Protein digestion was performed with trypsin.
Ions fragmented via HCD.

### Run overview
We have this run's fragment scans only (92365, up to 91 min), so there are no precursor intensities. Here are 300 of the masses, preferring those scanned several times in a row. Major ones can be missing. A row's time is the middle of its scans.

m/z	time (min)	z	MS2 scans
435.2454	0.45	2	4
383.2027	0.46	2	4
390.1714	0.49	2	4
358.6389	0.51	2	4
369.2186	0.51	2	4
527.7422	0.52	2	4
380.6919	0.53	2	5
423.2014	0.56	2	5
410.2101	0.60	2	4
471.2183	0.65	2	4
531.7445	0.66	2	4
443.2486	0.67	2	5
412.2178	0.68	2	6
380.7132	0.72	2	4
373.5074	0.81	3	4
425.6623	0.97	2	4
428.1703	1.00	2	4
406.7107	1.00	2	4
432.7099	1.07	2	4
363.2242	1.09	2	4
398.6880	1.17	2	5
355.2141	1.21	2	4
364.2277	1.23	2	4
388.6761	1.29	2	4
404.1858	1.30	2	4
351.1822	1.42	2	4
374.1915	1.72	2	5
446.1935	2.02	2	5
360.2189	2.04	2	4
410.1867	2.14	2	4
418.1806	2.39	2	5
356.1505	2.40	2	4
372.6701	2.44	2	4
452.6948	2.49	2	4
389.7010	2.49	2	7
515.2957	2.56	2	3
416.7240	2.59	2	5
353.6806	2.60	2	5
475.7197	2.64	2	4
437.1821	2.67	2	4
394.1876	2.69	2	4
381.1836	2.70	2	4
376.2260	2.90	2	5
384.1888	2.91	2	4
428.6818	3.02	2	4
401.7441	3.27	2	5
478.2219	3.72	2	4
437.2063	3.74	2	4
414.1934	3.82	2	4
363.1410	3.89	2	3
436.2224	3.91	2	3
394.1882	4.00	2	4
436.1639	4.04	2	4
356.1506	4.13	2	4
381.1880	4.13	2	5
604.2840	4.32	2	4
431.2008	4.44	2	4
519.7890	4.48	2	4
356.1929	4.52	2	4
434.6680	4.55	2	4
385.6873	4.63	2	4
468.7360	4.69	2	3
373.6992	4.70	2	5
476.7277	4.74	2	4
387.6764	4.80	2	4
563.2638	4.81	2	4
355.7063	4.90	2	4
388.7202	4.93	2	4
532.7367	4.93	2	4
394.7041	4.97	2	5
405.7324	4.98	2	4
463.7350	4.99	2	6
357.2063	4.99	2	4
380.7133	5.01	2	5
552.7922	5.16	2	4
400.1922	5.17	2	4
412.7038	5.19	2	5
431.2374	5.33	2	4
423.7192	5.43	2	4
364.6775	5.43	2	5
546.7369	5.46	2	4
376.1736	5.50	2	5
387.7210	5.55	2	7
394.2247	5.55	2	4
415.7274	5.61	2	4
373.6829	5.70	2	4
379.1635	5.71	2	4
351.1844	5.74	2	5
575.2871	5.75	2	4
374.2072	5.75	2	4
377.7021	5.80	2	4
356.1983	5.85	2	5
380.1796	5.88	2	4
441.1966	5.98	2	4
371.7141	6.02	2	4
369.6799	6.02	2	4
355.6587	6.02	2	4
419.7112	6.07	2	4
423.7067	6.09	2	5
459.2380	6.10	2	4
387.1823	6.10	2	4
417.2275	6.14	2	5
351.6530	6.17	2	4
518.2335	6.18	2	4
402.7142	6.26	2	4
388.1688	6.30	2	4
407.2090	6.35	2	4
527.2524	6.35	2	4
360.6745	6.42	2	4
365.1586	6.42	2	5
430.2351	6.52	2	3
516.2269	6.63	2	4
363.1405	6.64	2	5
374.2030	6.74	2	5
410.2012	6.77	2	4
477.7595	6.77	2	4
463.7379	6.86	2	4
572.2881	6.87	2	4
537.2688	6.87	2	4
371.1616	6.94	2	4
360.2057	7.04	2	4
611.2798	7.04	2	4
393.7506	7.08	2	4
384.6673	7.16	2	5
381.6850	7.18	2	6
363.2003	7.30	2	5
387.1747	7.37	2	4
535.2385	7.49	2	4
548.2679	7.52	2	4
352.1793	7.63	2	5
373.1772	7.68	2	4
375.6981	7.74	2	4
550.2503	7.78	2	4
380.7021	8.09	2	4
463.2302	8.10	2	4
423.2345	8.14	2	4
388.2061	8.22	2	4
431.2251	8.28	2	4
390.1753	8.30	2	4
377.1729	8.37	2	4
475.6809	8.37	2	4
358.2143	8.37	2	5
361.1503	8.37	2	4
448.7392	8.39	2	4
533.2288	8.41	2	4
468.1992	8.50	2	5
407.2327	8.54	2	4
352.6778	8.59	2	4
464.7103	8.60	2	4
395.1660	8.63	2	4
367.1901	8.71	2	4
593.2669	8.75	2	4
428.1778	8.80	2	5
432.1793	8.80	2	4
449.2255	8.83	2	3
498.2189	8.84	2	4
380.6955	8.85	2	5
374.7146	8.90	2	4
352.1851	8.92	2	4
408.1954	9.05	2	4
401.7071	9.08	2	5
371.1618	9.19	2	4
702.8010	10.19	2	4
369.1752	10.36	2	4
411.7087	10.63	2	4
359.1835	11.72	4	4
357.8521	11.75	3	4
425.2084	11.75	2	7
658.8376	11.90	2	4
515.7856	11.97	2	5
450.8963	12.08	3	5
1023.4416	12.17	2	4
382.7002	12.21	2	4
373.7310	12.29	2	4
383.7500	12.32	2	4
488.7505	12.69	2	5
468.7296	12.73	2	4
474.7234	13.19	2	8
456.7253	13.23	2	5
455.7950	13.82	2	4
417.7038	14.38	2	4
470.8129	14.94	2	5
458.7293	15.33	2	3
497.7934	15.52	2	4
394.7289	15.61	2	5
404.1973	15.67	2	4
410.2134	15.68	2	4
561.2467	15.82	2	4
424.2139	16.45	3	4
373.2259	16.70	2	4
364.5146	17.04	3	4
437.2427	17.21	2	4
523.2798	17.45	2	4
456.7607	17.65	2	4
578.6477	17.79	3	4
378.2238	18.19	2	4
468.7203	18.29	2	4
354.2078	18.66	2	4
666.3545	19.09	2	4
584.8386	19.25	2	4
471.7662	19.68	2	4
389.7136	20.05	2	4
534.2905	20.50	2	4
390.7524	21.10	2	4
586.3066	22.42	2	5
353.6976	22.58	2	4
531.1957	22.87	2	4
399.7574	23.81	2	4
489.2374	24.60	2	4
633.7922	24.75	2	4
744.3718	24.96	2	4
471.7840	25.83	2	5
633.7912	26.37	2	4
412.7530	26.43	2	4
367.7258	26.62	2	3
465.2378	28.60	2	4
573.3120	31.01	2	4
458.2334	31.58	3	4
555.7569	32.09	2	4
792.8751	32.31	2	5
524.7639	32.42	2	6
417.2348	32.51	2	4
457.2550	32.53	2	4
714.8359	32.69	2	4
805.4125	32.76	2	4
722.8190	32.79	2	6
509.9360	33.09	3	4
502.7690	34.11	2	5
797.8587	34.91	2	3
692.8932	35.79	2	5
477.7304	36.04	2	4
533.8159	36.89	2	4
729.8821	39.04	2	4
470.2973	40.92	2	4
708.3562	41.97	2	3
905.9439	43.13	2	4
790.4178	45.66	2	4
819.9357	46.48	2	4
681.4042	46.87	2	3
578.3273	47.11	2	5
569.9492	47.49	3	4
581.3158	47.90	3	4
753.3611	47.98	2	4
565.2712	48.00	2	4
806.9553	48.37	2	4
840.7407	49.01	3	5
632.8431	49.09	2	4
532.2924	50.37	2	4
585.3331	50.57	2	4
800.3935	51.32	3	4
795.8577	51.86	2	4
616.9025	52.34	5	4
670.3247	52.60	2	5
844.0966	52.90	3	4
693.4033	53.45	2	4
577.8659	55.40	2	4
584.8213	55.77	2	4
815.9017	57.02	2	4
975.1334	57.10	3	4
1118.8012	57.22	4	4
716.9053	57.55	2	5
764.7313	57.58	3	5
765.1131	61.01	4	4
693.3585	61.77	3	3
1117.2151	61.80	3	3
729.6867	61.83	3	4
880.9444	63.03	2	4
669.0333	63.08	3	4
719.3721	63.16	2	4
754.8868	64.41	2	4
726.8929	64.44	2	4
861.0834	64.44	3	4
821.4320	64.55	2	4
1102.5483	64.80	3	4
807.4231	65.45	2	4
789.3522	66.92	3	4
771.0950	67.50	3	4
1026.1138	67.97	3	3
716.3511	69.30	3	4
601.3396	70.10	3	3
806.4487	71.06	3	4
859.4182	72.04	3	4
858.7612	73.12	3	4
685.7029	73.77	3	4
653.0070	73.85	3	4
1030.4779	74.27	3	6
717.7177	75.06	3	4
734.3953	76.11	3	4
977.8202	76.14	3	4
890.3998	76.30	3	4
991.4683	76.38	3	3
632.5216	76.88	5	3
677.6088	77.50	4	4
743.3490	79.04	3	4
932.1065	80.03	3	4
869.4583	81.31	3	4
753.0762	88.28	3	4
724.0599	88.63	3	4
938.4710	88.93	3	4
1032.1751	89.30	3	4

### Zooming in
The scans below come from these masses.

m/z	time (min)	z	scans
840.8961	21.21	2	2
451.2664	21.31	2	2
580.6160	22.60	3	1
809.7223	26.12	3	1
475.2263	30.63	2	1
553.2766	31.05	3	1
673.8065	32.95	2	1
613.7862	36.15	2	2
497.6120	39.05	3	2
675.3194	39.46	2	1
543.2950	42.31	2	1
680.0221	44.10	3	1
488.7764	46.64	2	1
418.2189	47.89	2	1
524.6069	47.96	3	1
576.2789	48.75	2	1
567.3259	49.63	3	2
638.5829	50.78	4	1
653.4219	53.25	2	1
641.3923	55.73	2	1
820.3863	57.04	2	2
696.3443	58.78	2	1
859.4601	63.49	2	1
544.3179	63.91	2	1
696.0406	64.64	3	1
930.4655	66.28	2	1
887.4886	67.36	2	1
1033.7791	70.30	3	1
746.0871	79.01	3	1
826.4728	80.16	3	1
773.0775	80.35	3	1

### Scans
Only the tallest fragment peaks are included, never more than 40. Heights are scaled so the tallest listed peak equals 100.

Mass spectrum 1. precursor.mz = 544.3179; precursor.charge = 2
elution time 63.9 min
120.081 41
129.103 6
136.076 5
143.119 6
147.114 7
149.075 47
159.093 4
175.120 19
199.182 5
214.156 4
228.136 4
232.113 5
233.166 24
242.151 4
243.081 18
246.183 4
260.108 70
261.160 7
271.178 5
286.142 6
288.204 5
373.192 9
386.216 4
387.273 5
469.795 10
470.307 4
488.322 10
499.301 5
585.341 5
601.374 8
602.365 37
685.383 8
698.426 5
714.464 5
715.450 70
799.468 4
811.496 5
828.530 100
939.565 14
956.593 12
Call: MQILNTVIR - high, 99%
Ions assigned:
- 175.12: y1+
- 214.16: QI-CO internal
- 228.14: LN internal
- 232.11: a2+
- 242.15: QI internal
- 243.08: b2-NH3+
- 260.11: b2+
- 271.18: y2-NH3+
- 288.20: y2+
- 373.19: b3+
- 387.27: y3+
- 469.80: y8-H2O++
- 470.31: y4-H2O+
- 488.32: y4+
- 585.34: y5-NH3+
- 602.37: y5+
- 698.43: y6-NH3+
- 715.45: y6+
- 828.53: y7+
- 939.57: y8-NH3+
- 956.59: y8+

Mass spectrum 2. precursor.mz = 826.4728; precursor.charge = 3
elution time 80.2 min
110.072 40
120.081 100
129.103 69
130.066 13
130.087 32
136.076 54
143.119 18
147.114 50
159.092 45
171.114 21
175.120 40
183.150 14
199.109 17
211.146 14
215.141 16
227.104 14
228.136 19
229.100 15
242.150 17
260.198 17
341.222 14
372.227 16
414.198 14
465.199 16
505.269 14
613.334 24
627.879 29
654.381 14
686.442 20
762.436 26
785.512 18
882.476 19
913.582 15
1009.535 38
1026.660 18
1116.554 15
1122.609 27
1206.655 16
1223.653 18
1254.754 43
Call: KHIGMIAGGSGITPMLQVIEAILK - fairly high, 90%
Ions assigned:
- 110.07: imm. H
- 129.10: y1-H2O+
- 130.09: y1-NH3+
- 147.11: y1+
- 242.15: IAG internal
- 260.20: y2+
- 341.22: LQV internal
- 505.27: b11++
- 627.88: y11++
- 686.44: y6+
- 785.51: y7+
- 913.58: y8+
- 1009.54: b11+
- 1026.66: y9+
- 1122.61: b12+
- 1223.65: b13+
- 1254.75: y11+

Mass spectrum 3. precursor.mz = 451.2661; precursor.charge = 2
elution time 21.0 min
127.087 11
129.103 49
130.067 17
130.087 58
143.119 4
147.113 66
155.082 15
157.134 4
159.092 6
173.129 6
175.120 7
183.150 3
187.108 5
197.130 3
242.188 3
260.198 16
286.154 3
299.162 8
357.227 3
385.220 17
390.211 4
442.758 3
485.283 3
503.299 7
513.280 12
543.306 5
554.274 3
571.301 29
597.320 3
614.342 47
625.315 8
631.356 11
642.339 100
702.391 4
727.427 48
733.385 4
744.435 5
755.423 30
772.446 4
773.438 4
Call: RVEWALK - fairly high, 90%
Ions assigned:
- 129.10: y1-H2O+
- 130.09: y1-NH3+
- 147.11: y1+
- 159.09: imm. W
- 242.19: y2-H2O+
- 260.20: y2+
- 286.15: b4++
- 357.23: a3+
- 385.22: b3+
- 442.76: precursor-NH3++
- 543.31: a4+
- 554.27: b4-NH3+
- 571.30: b4+
- 614.34: a5+
- 625.32: b5-NH3+
- 642.34: b5+
- 727.43: a6+
- 755.42: b6+

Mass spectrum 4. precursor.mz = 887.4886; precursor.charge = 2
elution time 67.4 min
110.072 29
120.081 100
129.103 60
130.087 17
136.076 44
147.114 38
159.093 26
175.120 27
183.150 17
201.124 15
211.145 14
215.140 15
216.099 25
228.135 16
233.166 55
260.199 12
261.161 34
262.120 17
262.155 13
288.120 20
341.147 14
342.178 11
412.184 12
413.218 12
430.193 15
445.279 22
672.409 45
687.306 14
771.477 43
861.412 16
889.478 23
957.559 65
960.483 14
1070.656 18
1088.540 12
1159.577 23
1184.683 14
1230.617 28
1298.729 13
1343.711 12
Call: IFNTNNLWVNLNAIK - high, 99%
Ions assigned:
- 120.08: imm. F
- 129.10: y1-H2O+
- 130.09: y1-NH3+
- 147.11: y1+
- 159.09: imm. W
- 216.10: NT internal
- 228.14: NL internal
- 233.17: a2+
- 260.20: y2+
- 261.16: b2+
- 262.12: FN internal
- 342.18: NNL internal
- 413.22: NLNA internal
- 445.28: y4+
- 672.41: y6+
- 771.48: y7+
- 957.56: y8+
- 1184.68: y10+
- 1298.73: y11+

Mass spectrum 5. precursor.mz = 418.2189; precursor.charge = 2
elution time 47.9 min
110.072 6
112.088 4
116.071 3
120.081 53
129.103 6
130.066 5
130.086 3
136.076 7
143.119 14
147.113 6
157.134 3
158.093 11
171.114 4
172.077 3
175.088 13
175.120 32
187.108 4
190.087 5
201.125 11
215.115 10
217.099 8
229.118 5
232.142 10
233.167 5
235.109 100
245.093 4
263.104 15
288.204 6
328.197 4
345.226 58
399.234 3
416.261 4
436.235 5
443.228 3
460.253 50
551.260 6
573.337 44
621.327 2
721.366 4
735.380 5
Call: DFIDIGR - fairly high, 90%
Ions assigned:
- 112.09: imm. R-NH3
- 120.08: imm. F
- 143.12: IG-CO internal
- 158.09: y1-NH3+
- 171.11: IG internal
- 175.12: y1+
- 201.13: ID-CO internal
- 215.12: y2-NH3+
- 229.12: ID internal
- 232.14: y2+
- 235.11: a2+
- 245.09: b2-H2O+
- 263.10: b2+
- 328.20: y3-NH3+
- 345.23: y3+
- 443.23: y4-NH3+
- 460.25: y4+
- 573.34: y5+

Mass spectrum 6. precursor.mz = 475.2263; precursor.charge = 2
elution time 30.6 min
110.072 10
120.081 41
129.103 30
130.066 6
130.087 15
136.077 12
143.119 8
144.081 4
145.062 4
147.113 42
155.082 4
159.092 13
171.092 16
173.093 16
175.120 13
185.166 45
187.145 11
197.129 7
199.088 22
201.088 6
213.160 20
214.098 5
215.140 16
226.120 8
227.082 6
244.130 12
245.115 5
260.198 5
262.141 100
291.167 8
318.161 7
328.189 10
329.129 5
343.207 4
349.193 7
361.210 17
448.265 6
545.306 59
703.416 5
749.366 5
Call: AEDWVAMK - fairly high, 95%
Ions assigned:
- 129.10: y1-H2O+
- 130.09: y1-NH3+
- 147.11: y1+
- 159.09: imm. W
- 173.09: a2+
- 201.09: b2+
- 349.19: y3+
- 448.27: y4+
- 749.37: y6+

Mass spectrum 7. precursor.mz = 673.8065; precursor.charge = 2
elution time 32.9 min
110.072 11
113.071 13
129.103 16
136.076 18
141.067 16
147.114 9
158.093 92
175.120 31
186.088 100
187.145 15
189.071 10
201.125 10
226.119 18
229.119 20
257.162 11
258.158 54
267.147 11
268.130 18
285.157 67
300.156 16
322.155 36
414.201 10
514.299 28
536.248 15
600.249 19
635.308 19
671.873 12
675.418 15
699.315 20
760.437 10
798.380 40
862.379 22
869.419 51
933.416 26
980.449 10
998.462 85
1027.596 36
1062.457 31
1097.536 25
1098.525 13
Call: NAVEAYVYDM[Oxidation]R - high, 99%
Ions assigned:
- 136.08: imm. Y
- 158.09: a2+
- 175.12: y1+
- 186.09: b2+
- 201.13: VE-CO internal
- 229.12: VE internal
- 257.16: a3+
- 258.16: y2-CH4SO+
- 267.15: b3-H2O+
- 268.13: b3-NH3+
- 285.16: b3+
- 300.16: AVE internal
- 322.16: y2+
- 414.20: b4+
- 536.25: y4-CH4SO+
- 600.25: y4+
- 699.32: y5+
- 798.38: y6-CH4SO+
- 862.38: y6+
- 869.42: y7-CH4SO+
- 933.42: y7+
- 998.46: y8-CH4SO+
- 1062.46: y8+
- 1097.54: y9-CH4SO+

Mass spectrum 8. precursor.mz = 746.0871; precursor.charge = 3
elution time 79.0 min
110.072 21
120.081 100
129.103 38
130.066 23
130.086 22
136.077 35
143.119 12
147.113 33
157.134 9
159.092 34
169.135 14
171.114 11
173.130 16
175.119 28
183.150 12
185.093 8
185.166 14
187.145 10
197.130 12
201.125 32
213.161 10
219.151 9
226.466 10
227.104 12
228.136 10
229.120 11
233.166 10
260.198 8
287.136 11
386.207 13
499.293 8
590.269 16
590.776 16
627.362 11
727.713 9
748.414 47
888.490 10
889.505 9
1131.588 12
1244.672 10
Call: ASQVILPSPVLNEGELESLLK - fairly high, 90%
Ions assigned:
- 129.10: y1-H2O+
- 130.09: y1-NH3+
- 147.11: y1+
- 187.15: y3++
- 260.20: y2+
- 287.14: b3+
- 386.21: b4+
- 499.29: b5+
- 888.49: y8+
- 1131.59: y10+
- 1244.67: y11+

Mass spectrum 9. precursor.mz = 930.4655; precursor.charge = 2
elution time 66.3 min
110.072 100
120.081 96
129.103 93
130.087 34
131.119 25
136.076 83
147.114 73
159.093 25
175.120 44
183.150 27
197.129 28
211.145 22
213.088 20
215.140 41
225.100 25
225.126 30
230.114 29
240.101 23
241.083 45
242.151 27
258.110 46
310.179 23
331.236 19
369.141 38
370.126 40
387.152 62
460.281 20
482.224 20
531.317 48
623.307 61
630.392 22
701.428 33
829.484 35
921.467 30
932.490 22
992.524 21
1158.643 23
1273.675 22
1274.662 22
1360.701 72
Call: QEEISDDTIQAVAEALK - high, 99%
Ions assigned:
- 129.10: y1-H2O+
- 130.09: y1-NH3+
- 147.11: y1+
- 197.13: TI-H2O internal
- 215.14: TI internal
- 230.11: a2+
- 240.10: b2-H2O+
- 241.08: b2-NH3+
- 242.15: IQ internal
- 258.11: b2+
- 331.24: y3+
- 369.14: b3-H2O+
- 370.13: b3-NH3+
- 387.15: b3+
- 460.28: y4+
- 482.22: b4-H2O+
- 531.32: y5+
- 630.39: y6+
- 701.43: y7+
- 829.48: y8+
- 921.47: precursor-H2O++
- 1158.64: y11+
- 1273.68: y12+
- 1360.70: y13+

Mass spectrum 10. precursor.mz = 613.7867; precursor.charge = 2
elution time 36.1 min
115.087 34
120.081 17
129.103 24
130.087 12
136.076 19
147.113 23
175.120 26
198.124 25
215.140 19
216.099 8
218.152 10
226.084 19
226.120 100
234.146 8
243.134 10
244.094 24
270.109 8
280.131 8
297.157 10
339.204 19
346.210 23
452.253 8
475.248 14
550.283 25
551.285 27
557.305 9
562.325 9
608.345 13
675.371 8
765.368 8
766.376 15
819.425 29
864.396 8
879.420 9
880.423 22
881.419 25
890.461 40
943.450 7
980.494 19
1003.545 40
Call: EGPDGYGVFASK - fairly high, 90%
Ions assigned:
- 120.08: imm. F
- 129.10: y1-H2O+
- 130.09: y1-NH3+
- 136.08: imm. Y
- 147.11: y1+
- 234.15: y2+
- 452.25: y4+
- 608.35: y6+
- 943.45: y9+

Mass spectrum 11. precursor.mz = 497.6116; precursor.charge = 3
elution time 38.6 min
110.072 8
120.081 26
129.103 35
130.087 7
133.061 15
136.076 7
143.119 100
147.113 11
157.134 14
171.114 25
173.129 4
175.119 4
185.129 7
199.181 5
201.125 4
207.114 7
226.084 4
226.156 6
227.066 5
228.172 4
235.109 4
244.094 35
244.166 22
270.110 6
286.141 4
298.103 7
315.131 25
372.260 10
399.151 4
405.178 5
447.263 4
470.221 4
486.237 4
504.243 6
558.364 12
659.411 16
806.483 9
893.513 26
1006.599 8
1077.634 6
Call: GLDQAISFTSVKPK - high, 99%
Ions assigned:
- 120.08: imm. F
- 129.10: y1-H2O+
- 130.09: y1-NH3+
- 143.12: a2+
- 147.11: y1+
- 157.13: AI-CO internal
- 171.11: b2+
- 173.13: IS-CO internal
- 185.13: AI internal
- 201.13: IS internal
- 207.11: SF-CO internal
- 226.16: y2-H2O+
- 228.17: VK internal
- 235.11: SF internal
- 244.09: DQ internal
- 244.17: y2+
- 286.14: b3+
- 315.13: DQA internal
- 372.26: y3+
- 447.26: y8++
- 558.36: y5+
- 659.41: y6+
- 806.48: y7+
- 893.51: y8+
- 1006.60: y9+
- 1077.63: y10+

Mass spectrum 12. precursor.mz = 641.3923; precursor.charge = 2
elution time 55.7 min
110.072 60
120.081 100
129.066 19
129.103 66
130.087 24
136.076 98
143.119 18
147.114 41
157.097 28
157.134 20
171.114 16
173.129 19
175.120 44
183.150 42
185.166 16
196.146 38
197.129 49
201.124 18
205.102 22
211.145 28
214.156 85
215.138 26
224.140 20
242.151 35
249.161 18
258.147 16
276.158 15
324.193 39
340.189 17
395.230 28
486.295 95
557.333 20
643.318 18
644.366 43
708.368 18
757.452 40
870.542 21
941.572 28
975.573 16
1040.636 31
Call: QIVALLSAPLEK - high, 99%
Ions assigned:
- 129.10: y1-H2O+
- 130.09: y1-NH3+
- 143.12: VA-CO internal
- 147.11: y1+
- 171.11: VA internal
- 173.13: LS-CO internal
- 183.15: PL-CO internal
- 201.12: LS internal
- 211.15: PL internal
- 214.16: a2+
- 224.14: b2-H2O+
- 242.15: b2+
- 258.15: y2-H2O+
- 276.16: y2+
- 324.19: b3-NH3+
- 340.19: PLE internal
- 395.23: b4-NH3+
- 486.30: y4+
- 557.33: y5+
- 644.37: y6+
- 757.45: y7+
- 870.54: y8+
- 941.57: y9+
- 1040.64: y10+

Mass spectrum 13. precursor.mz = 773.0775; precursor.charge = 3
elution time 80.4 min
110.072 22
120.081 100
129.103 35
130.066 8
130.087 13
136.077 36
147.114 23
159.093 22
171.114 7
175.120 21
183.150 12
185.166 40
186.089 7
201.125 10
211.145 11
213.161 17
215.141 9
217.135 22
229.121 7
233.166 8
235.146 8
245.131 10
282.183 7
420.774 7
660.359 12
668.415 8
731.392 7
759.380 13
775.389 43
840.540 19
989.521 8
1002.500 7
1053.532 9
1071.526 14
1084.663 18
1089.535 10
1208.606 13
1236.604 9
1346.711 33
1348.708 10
Call: LVGAGAFAFHPTLEWLFIGDR - low, 60%
Ions assigned:
- 110.07: imm. H
- 120.08: imm. F
- 159.09: imm. W
- 175.12: y1+
- 185.17: a2+
- 186.09: GAG internal
- 213.16: b2+
- 1346.71: y11+

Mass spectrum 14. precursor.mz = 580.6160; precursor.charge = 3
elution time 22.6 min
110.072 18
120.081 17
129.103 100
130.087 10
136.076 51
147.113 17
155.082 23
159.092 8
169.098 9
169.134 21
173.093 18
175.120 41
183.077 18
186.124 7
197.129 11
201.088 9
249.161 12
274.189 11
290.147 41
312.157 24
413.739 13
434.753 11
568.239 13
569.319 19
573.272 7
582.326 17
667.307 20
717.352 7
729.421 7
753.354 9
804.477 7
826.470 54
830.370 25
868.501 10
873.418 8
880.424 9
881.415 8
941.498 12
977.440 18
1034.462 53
Call: EAESDAPVDPPKVEEK - fairly high, 90%
Ions assigned:
- 129.10: y1-H2O+
- 130.09: y1-NH3+
- 147.11: y1+
- 173.09: a2+
- 183.08: b2-H2O+
- 201.09: b2+
- 312.16: PVD internal
- 413.74: y7++
- 569.32: y10++
- 729.42: y6+
- 826.47: y7+
- 941.50: y8+

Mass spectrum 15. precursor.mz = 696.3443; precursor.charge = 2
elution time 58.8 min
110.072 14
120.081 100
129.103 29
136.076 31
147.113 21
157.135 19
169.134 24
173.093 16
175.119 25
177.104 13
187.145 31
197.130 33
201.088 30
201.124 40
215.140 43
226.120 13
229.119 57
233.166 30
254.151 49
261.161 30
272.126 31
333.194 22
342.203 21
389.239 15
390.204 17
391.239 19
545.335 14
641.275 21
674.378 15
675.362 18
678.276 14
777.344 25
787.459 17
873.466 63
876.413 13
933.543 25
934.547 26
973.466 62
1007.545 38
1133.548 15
Call: ITGFPVVDDDWK - high, 99%
Ions assigned:
- 120.08: imm. F
- 129.10: y1-H2O+
- 147.11: y1+
- 187.15: a2+
- 197.13: b2-H2O+
- 215.14: b2+
- 254.15: b3-H2O+
- 333.19: y2+
- 641.28: PVVDDD internal
- 678.28: y5+
- 777.34: y6+
- 876.41: y7+
- 973.47: y8+
Likely also present: EAAIGYLEGVIEK [z=2] - b2+ 201.09, b3+ 272.13, y3+ 389.24, y5+ 545.34, y6+ 674.38, y7+ 787.46, y9+ 1007.55

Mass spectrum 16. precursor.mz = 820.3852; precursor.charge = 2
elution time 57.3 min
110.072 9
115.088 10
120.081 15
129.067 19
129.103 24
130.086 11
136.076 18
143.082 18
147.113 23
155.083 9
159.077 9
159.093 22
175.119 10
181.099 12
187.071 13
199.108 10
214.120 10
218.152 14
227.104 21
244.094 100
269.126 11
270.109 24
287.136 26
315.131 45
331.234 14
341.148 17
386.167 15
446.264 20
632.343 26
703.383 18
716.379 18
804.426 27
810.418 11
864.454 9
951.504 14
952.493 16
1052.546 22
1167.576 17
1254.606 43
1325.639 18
Call: AGDAASDTFTAWDLAK - high, 99%
Ions assigned:
- 115.09: AA-CO internal
- 120.08: imm. F
- 129.07: b2+
- 129.10: y1-H2O+
- 130.09: y1-NH3+
- 143.08: AA internal
- 147.11: y1+
- 159.08: AS internal
- 159.09: imm. W
- 187.07: DA internal
- 218.15: y2+
- 244.09: b3+
- 287.14: a4+
- 315.13: b4+
- 331.23: y3+
- 386.17: b5+
- 446.26: y4+
- 632.34: y5+
- 703.38: y6+
- 804.43: y7+
- 951.50: y8+
- 1052.55: y9+
- 1167.58: y10+
- 1254.61: y11+
- 1325.64: y12+

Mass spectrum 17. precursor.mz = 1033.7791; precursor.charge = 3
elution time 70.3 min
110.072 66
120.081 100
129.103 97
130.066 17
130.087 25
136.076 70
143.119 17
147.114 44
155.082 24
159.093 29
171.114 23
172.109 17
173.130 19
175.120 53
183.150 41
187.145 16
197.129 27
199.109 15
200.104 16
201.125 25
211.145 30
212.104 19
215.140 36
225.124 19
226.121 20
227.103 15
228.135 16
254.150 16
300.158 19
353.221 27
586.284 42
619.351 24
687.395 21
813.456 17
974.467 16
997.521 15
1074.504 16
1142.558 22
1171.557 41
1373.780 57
Call: no confident match

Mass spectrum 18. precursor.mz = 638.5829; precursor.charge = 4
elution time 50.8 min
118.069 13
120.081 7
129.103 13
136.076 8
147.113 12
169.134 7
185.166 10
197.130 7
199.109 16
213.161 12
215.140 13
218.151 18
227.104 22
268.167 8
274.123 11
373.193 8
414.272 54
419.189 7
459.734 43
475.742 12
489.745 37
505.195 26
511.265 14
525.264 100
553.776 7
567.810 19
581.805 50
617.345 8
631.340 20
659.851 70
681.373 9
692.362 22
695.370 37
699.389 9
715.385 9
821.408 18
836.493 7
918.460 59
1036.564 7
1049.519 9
Call: LVAYHEAGHALVGALMPEYDPVAK - high, 98%
Ions assigned:
- 129.10: y1-H2O+
- 136.08: imm. Y
- 147.11: y1+
- 169.13: PV-CO internal
- 185.17: a2+
- 197.13: PV internal
- 199.11: PE-CO internal
- 213.16: b2+
- 218.15: y2+
- 227.10: PE internal
- 268.17: PVA internal
- 373.19: GALM internal
- 414.27: y4+
- 459.73: y8++
- 489.75: b9++
- 505.20: PEYD internal
- 525.26: b10++
- 581.81: b11++
- 631.34: b12++
- 659.85: b13++
- 692.36: y6+
- 695.37: b14++
- 821.41: y7+
- 918.46: y8+
- 1049.52: b10+

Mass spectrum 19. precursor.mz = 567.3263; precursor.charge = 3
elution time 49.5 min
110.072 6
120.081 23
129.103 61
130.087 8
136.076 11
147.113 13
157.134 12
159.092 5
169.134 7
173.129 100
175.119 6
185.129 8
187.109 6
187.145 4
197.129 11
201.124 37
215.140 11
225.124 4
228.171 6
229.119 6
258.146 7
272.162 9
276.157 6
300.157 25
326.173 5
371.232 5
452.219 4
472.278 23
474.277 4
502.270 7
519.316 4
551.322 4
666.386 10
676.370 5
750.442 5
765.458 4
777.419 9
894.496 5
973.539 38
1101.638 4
Call: SLALDVKPVTGFPVEK - high, 99%
Ions assigned:
- 120.08: imm. F
- 129.10: y1-H2O+
- 130.09: y1-NH3+
- 147.11: y1+
- 157.13: LA-CO internal
- 169.13: PV-CO internal
- 173.13: a2+
- 185.13: LA internal
- 197.13: PV internal
- 201.12: b2+
- 228.17: VK internal
- 229.12: LD internal
- 258.15: y2-H2O+
- 272.16: b3+
- 276.16: y2+
- 300.16: ALD internal
- 326.17: PVE internal
- 472.28: y4+
- 502.27: PVTGF internal
- 551.32: y10++
- 676.37: y6+
- 777.42: y7+
- 973.54: y9+
- 1101.64: y10+

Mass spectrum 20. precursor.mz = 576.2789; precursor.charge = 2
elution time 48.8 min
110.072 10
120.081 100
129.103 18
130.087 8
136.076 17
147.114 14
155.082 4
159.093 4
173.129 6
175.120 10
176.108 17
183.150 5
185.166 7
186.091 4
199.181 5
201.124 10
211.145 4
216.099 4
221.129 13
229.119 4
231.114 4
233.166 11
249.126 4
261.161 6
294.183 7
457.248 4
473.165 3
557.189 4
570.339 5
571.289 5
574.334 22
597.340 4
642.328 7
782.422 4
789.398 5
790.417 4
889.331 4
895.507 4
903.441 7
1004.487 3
Call: FTNFANYFK - high, 99%
Ions assigned:
- 120.08: imm. F
- 129.10: y1-H2O+
- 130.09: y1-NH3+
- 136.08: imm. Y
- 147.11: y1+
- 216.10: TN internal
- 221.13: a2+
- 231.11: b2-H2O+
- 249.13: b2+
- 294.18: y2+
- 457.25: y3+
- 571.29: y4+
- 642.33: y5+
- 789.40: y6+
- 903.44: y7+
- 1004.49: y8+

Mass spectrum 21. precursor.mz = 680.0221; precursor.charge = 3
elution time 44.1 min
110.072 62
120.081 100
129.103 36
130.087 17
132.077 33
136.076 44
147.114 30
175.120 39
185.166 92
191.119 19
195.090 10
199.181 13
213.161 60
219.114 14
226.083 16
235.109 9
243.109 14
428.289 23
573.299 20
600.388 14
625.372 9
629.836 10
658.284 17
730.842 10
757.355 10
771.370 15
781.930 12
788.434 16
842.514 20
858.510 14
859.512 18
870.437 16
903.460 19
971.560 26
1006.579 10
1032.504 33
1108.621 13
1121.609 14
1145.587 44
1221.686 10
Call: FAEQHGFLHEEIVNVIR - high, 99%
Ions assigned:
- 110.07: imm. H
- 120.08: imm. F
- 175.12: y1+
- 191.12: a2+
- 219.11: b2+
- 600.39: y5+
- 781.93: y13++
- 842.51: y7+
- 971.56: y8+
- 1108.62: y9+
- 1221.69: y10+

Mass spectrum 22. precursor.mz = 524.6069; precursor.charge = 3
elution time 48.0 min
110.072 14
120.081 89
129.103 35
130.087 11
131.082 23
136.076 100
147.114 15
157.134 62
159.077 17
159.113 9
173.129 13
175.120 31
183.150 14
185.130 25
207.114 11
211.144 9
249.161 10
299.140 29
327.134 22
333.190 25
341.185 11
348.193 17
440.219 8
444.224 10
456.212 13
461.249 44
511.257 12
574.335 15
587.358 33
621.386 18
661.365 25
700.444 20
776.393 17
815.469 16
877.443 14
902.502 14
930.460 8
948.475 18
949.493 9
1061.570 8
Call: AIYYLATDSLQSAR - high, 99%
Ions assigned:
- 131.08: SA-CO internal
- 136.08: imm. Y
- 157.13: a2+
- 159.08: SA internal
- 175.12: y1+
- 185.13: b2+
- 299.14: YY-CO internal
- 327.13: YY internal
- 333.19: y3+
- 348.19: b3+
- 440.22: IYY internal
- 444.22: y4-NH3+
- 461.25: y4+
- 511.26: b4+
- 574.34: y5+
- 661.37: y6+
- 776.39: y7+
- 877.44: y8+
- 930.46: y9-H2O+
- 948.48: y9+
- 1061.57: y10+
Likely also present: FSDLELIGR [z=2] - y5+ 587.36, y6+ 700.44, y7+ 815.47, y8+ 902.50

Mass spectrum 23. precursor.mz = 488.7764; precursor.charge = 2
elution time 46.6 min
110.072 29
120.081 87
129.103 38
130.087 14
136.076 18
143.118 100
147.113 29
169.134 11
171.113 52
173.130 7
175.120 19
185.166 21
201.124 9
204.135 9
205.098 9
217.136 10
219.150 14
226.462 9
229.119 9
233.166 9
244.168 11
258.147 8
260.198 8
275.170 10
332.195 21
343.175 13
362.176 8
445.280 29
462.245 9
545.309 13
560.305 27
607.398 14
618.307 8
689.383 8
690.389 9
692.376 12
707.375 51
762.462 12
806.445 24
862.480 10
Call: GLVFDLGQK - high, 99%
Ions assigned:
- 120.08: imm. F
- 129.10: y1-H2O+
- 130.09: y1-NH3+
- 143.12: a2+
- 147.11: y1+
- 171.11: b2+
- 201.12: DL-CO internal
- 229.12: DL internal
- 258.15: y2-NH3+
- 275.17: y2+
- 332.20: y3+
- 445.28: y4+
- 560.31: y5+
- 707.38: y6+
- 806.45: y7+

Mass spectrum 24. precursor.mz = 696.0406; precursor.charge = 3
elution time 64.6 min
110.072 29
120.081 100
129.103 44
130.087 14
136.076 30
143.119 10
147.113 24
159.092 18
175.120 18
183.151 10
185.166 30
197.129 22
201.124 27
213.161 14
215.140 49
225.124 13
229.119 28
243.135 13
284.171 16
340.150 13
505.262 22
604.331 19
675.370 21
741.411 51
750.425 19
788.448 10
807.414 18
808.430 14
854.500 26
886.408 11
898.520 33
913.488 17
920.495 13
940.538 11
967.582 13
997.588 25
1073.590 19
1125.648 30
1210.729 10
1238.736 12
Call: EIDLVEWKGDILAVGATEK - fairly high, 90%
Ions assigned:
- 129.10: y1-H2O+
- 130.09: y1-NH3+
- 147.11: y1+
- 159.09: imm. W
- 215.14: a2+
- 225.12: b2-H2O+
- 243.14: b2+
- 340.15: b3-H2O+
- 505.26: y5+
- 604.33: y6+
- 675.37: y7+
- 788.45: y8+
- 808.43: y15++
- 913.49: y17-H2O++
- 1073.59: y11+

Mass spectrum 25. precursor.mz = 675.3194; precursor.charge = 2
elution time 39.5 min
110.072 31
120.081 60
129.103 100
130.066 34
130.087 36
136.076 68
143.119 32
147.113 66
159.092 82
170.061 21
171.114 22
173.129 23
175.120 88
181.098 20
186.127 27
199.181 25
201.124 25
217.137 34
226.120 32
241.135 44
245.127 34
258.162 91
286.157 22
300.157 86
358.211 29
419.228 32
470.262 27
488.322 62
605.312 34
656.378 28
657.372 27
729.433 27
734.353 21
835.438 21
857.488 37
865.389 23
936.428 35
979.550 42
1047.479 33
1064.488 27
Call: WVQAMEWSGQK - high, 99%
Ions assigned:
- 129.10: y1-H2O+
- 130.09: y1-NH3+
- 147.11: y1+
- 159.09: imm. W
- 258.16: a2+
- 286.16: b2+
- 419.23: y4+
- 605.31: y5+
- 734.35: y6+
- 865.39: y7+
- 936.43: y8+
- 1064.49: y9+

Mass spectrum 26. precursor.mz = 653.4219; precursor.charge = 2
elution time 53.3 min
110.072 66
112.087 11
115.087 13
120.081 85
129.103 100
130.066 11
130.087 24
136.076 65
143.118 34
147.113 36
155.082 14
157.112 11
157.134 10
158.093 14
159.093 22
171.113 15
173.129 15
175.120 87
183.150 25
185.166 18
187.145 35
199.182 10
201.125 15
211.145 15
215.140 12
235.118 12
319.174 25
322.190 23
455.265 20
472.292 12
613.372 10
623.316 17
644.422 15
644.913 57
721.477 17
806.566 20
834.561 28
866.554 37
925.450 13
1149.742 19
Call: RGLIPLAIPLSR - fairly high, 90%
Ions assigned:
- 112.09: imm. R-NH3
- 158.09: y1-NH3+
- 175.12: y1+
- 455.27: y4-NH3+
- 472.29: y4+
- 644.42: precursor-H2O++
- 644.91: precursor-NH3++
- 721.48: b7+
- 806.57: a8+
- 834.56: b8+
- 866.55: y8+
- 1149.74: y11+

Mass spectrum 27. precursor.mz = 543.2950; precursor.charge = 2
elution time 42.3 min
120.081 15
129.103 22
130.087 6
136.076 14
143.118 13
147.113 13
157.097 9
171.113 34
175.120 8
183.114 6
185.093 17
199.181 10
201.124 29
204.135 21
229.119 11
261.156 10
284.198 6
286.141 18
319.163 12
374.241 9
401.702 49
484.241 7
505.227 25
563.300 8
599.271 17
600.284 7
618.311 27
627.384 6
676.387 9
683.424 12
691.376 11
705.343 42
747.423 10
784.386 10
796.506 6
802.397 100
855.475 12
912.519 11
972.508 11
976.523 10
Call: LGLPSLGEDGK - high, 99%
Ions assigned:
- 129.10: y1-H2O+
- 130.09: y1-NH3+
- 143.12: a2+
- 147.11: y1+
- 157.10: PS-CO internal
- 171.11: b2+
- 183.11: SL-H2O internal
- 185.09: PS internal
- 201.12: SL internal
- 204.14: y2+
- 284.20: b3+
- 319.16: y3+
- 401.70: y8++
- 484.24: PSLGE internal
- 505.23: y5+
- 599.27: PSLGED internal
- 618.31: y6+
- 705.34: y7+
- 784.39: y8-H2O+
- 802.40: y8+
- 972.51: y10+

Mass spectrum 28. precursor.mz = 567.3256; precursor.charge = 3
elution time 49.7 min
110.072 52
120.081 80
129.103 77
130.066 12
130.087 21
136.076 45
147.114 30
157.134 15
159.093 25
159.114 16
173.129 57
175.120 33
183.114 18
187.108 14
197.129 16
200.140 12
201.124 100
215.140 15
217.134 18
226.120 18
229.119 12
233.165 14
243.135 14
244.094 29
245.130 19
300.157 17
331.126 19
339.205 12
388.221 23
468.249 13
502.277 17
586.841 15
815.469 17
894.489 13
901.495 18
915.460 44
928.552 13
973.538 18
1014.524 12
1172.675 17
Same precursor as scan 19 and at about the same time. Recurring here: that scan's b2+, y1+ and y9+.
Call: SLALDVKPVTGFPVEK - low, 60%
Ions assigned:
- 120.08: imm. F
- 129.10: y1-H2O+
- 130.07: y2-NH3++
- 130.09: y1-NH3+
- 147.11: y1+
- 173.13: a2+
- 183.11: b2-H2O+
- 201.12: b2+
- 300.16: ALD internal
- 973.54: y9+

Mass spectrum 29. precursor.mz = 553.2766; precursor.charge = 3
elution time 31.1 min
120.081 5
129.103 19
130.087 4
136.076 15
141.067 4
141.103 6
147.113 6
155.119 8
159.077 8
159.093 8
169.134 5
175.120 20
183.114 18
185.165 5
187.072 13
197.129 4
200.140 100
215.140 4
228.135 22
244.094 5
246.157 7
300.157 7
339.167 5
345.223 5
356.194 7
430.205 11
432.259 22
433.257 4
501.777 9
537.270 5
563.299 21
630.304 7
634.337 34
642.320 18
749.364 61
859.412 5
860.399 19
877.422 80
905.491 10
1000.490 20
Call: GELVWDSTKPDGTPR - fairly high, 90%
Ions assigned:
- 159.08: a2+
- 159.09: imm. W
- 175.12: y1+
- 187.07: b2+
- 300.16: b3+
- 356.19: y3-NH3+
- 537.27: y10++
- 630.30: y11++
- 642.32: y6+

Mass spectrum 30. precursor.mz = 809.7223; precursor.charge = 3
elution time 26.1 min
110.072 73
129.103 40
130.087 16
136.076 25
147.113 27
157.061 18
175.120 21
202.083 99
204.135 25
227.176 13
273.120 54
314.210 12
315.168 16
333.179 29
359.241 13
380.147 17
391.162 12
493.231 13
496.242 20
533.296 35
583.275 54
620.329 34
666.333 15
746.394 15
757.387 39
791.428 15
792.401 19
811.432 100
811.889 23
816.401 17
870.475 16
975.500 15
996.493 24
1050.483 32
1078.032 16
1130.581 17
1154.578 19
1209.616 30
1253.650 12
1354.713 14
Call: SNAYTDFHHTVFHIHSPTSTK - high, 99%
Ions assigned:
- 110.07: imm. H
- 129.10: y1-H2O+
- 130.09: y1-NH3+
- 136.08: imm. Y
- 147.11: y1+
- 202.08: b2+
- 273.12: b3+
- 380.15: YTD internal
- 533.30: y5+
- 620.33: y6+
- 746.39: y13++
- 757.39: y7+
- 870.48: y8+
- 996.49: y17++
- 1078.03: y18++
- 1354.71: y12+

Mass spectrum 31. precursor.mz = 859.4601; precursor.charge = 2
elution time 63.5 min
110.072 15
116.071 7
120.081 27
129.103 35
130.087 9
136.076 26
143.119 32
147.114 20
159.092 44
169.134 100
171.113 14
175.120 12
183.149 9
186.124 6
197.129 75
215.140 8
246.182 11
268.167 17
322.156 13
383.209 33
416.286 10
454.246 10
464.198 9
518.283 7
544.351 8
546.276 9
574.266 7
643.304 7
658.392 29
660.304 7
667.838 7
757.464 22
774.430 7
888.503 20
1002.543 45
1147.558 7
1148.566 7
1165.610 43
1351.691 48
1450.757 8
Call: AVPVWYNMVNQGLVK - high, 99%
Ions assigned:
- 129.10: y1-H2O+
- 130.09: y1-NH3+
- 136.08: imm. Y
- 143.12: a2+
- 147.11: y1+
- 159.09: imm. W
- 169.13: VP-CO internal
- 171.11: b2+
- 197.13: VP internal
- 246.18: y2+
- 268.17: b3+
- 383.21: PVW internal
- 416.29: y4+
- 464.20: WYN internal
- 544.35: y5+
- 546.28: PVWY internal
- 658.39: y6+
- 667.84: y11-NH3++
- 757.46: y7+
- 888.50: y8+
- 1002.54: y9+
- 1165.61: y10+
- 1351.69: y11+
- 1450.76: y12+

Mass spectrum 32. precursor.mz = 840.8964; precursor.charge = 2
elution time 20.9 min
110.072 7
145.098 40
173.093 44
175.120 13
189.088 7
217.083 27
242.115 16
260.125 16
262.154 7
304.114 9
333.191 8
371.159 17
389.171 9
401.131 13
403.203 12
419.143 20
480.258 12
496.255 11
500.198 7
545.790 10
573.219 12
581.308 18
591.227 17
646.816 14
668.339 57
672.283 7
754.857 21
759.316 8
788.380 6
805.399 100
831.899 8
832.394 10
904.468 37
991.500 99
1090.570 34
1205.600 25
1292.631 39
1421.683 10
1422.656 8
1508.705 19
Call: TASESDVSVHSTFASR - high, 99%
Ions assigned:
- 110.07: imm. H
- 145.10: a2+
- 173.09: b2+
- 175.12: y1+
- 189.09: ST internal
- 217.08: SE internal
- 242.12: b3-H2O+
- 260.13: b3+
- 262.15: y2+
- 304.11: SES internal
- 333.19: y3+
- 371.16: b4-H2O+
- 389.17: b4+
- 419.14: SESD internal
- 480.26: y4+
- 496.26: y9++
- 545.79: y10++
- 573.22: b6-H2O+
- 581.31: y5+
- 591.23: b6+
- 646.82: y12++
- 668.34: y6+
- 672.28: b7-H2O+
- 754.86: y14++
- 759.32: b8-H2O+
- 788.38: y7-NH3+
- 805.40: y7+
- 831.90: precursor-H2O++
- 832.39: precursor-NH3++
- 904.47: y8+
- 991.50: y9+
- 1090.57: y10+
- 1205.60: y11+
- 1292.63: y12+
- 1421.68: y13+
- 1508.71: y14+

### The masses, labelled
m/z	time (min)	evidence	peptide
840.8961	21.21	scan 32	TASESDVSVHSTFASR
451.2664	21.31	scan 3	RVEWALK
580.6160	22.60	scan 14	EAESDAPVDPPKVEEK
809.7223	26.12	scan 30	SNAYTDFHHTVFHIHSPTSTK
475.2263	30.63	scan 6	AEDWVAMK
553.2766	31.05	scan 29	GELVWDSTKPDGTPR
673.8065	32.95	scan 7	NAVEAYVYDM[Oxidation]R
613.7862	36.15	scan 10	EGPDGYGVFASK
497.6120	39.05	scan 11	GLDQAISFTSVKPK
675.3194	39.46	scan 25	WVQAMEWSGQK
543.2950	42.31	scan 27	LGLPSLGEDGK
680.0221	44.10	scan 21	FAEQHGFLHEEIVNVIR
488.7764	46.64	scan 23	GLVFDLGQK
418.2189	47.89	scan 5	DFIDIGR
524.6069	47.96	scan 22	AIYYLATDSLQSAR
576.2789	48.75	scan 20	FTNFANYFK
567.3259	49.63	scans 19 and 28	SLALDVKPVTGFPVEK
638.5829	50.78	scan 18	LVAYHEAGHALVGALMPEYDPVAK
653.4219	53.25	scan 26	RGLIPLAIPLSR
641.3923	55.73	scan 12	QIVALLSAPLEK
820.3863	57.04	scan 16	AGDAASDTFTAWDLAK
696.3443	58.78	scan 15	ITGFPVVDDDWK
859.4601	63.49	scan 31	AVPVWYNMVNQGLVK
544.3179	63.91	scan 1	MQILNTVIR
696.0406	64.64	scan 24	EIDLVEWKGDILAVGATEK
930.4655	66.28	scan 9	QEEISDDTIQAVAEALK
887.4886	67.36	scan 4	IFNTNNLWVNLNAIK
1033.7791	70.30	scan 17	unlabelled
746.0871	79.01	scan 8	ASQVILPSPVLNEGELESLLK
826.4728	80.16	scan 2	KHIGMIAGGSGITPMLQVIEAILK
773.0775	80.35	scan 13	LVGAGAFAFHPTLEWLFIGDR (uncertain)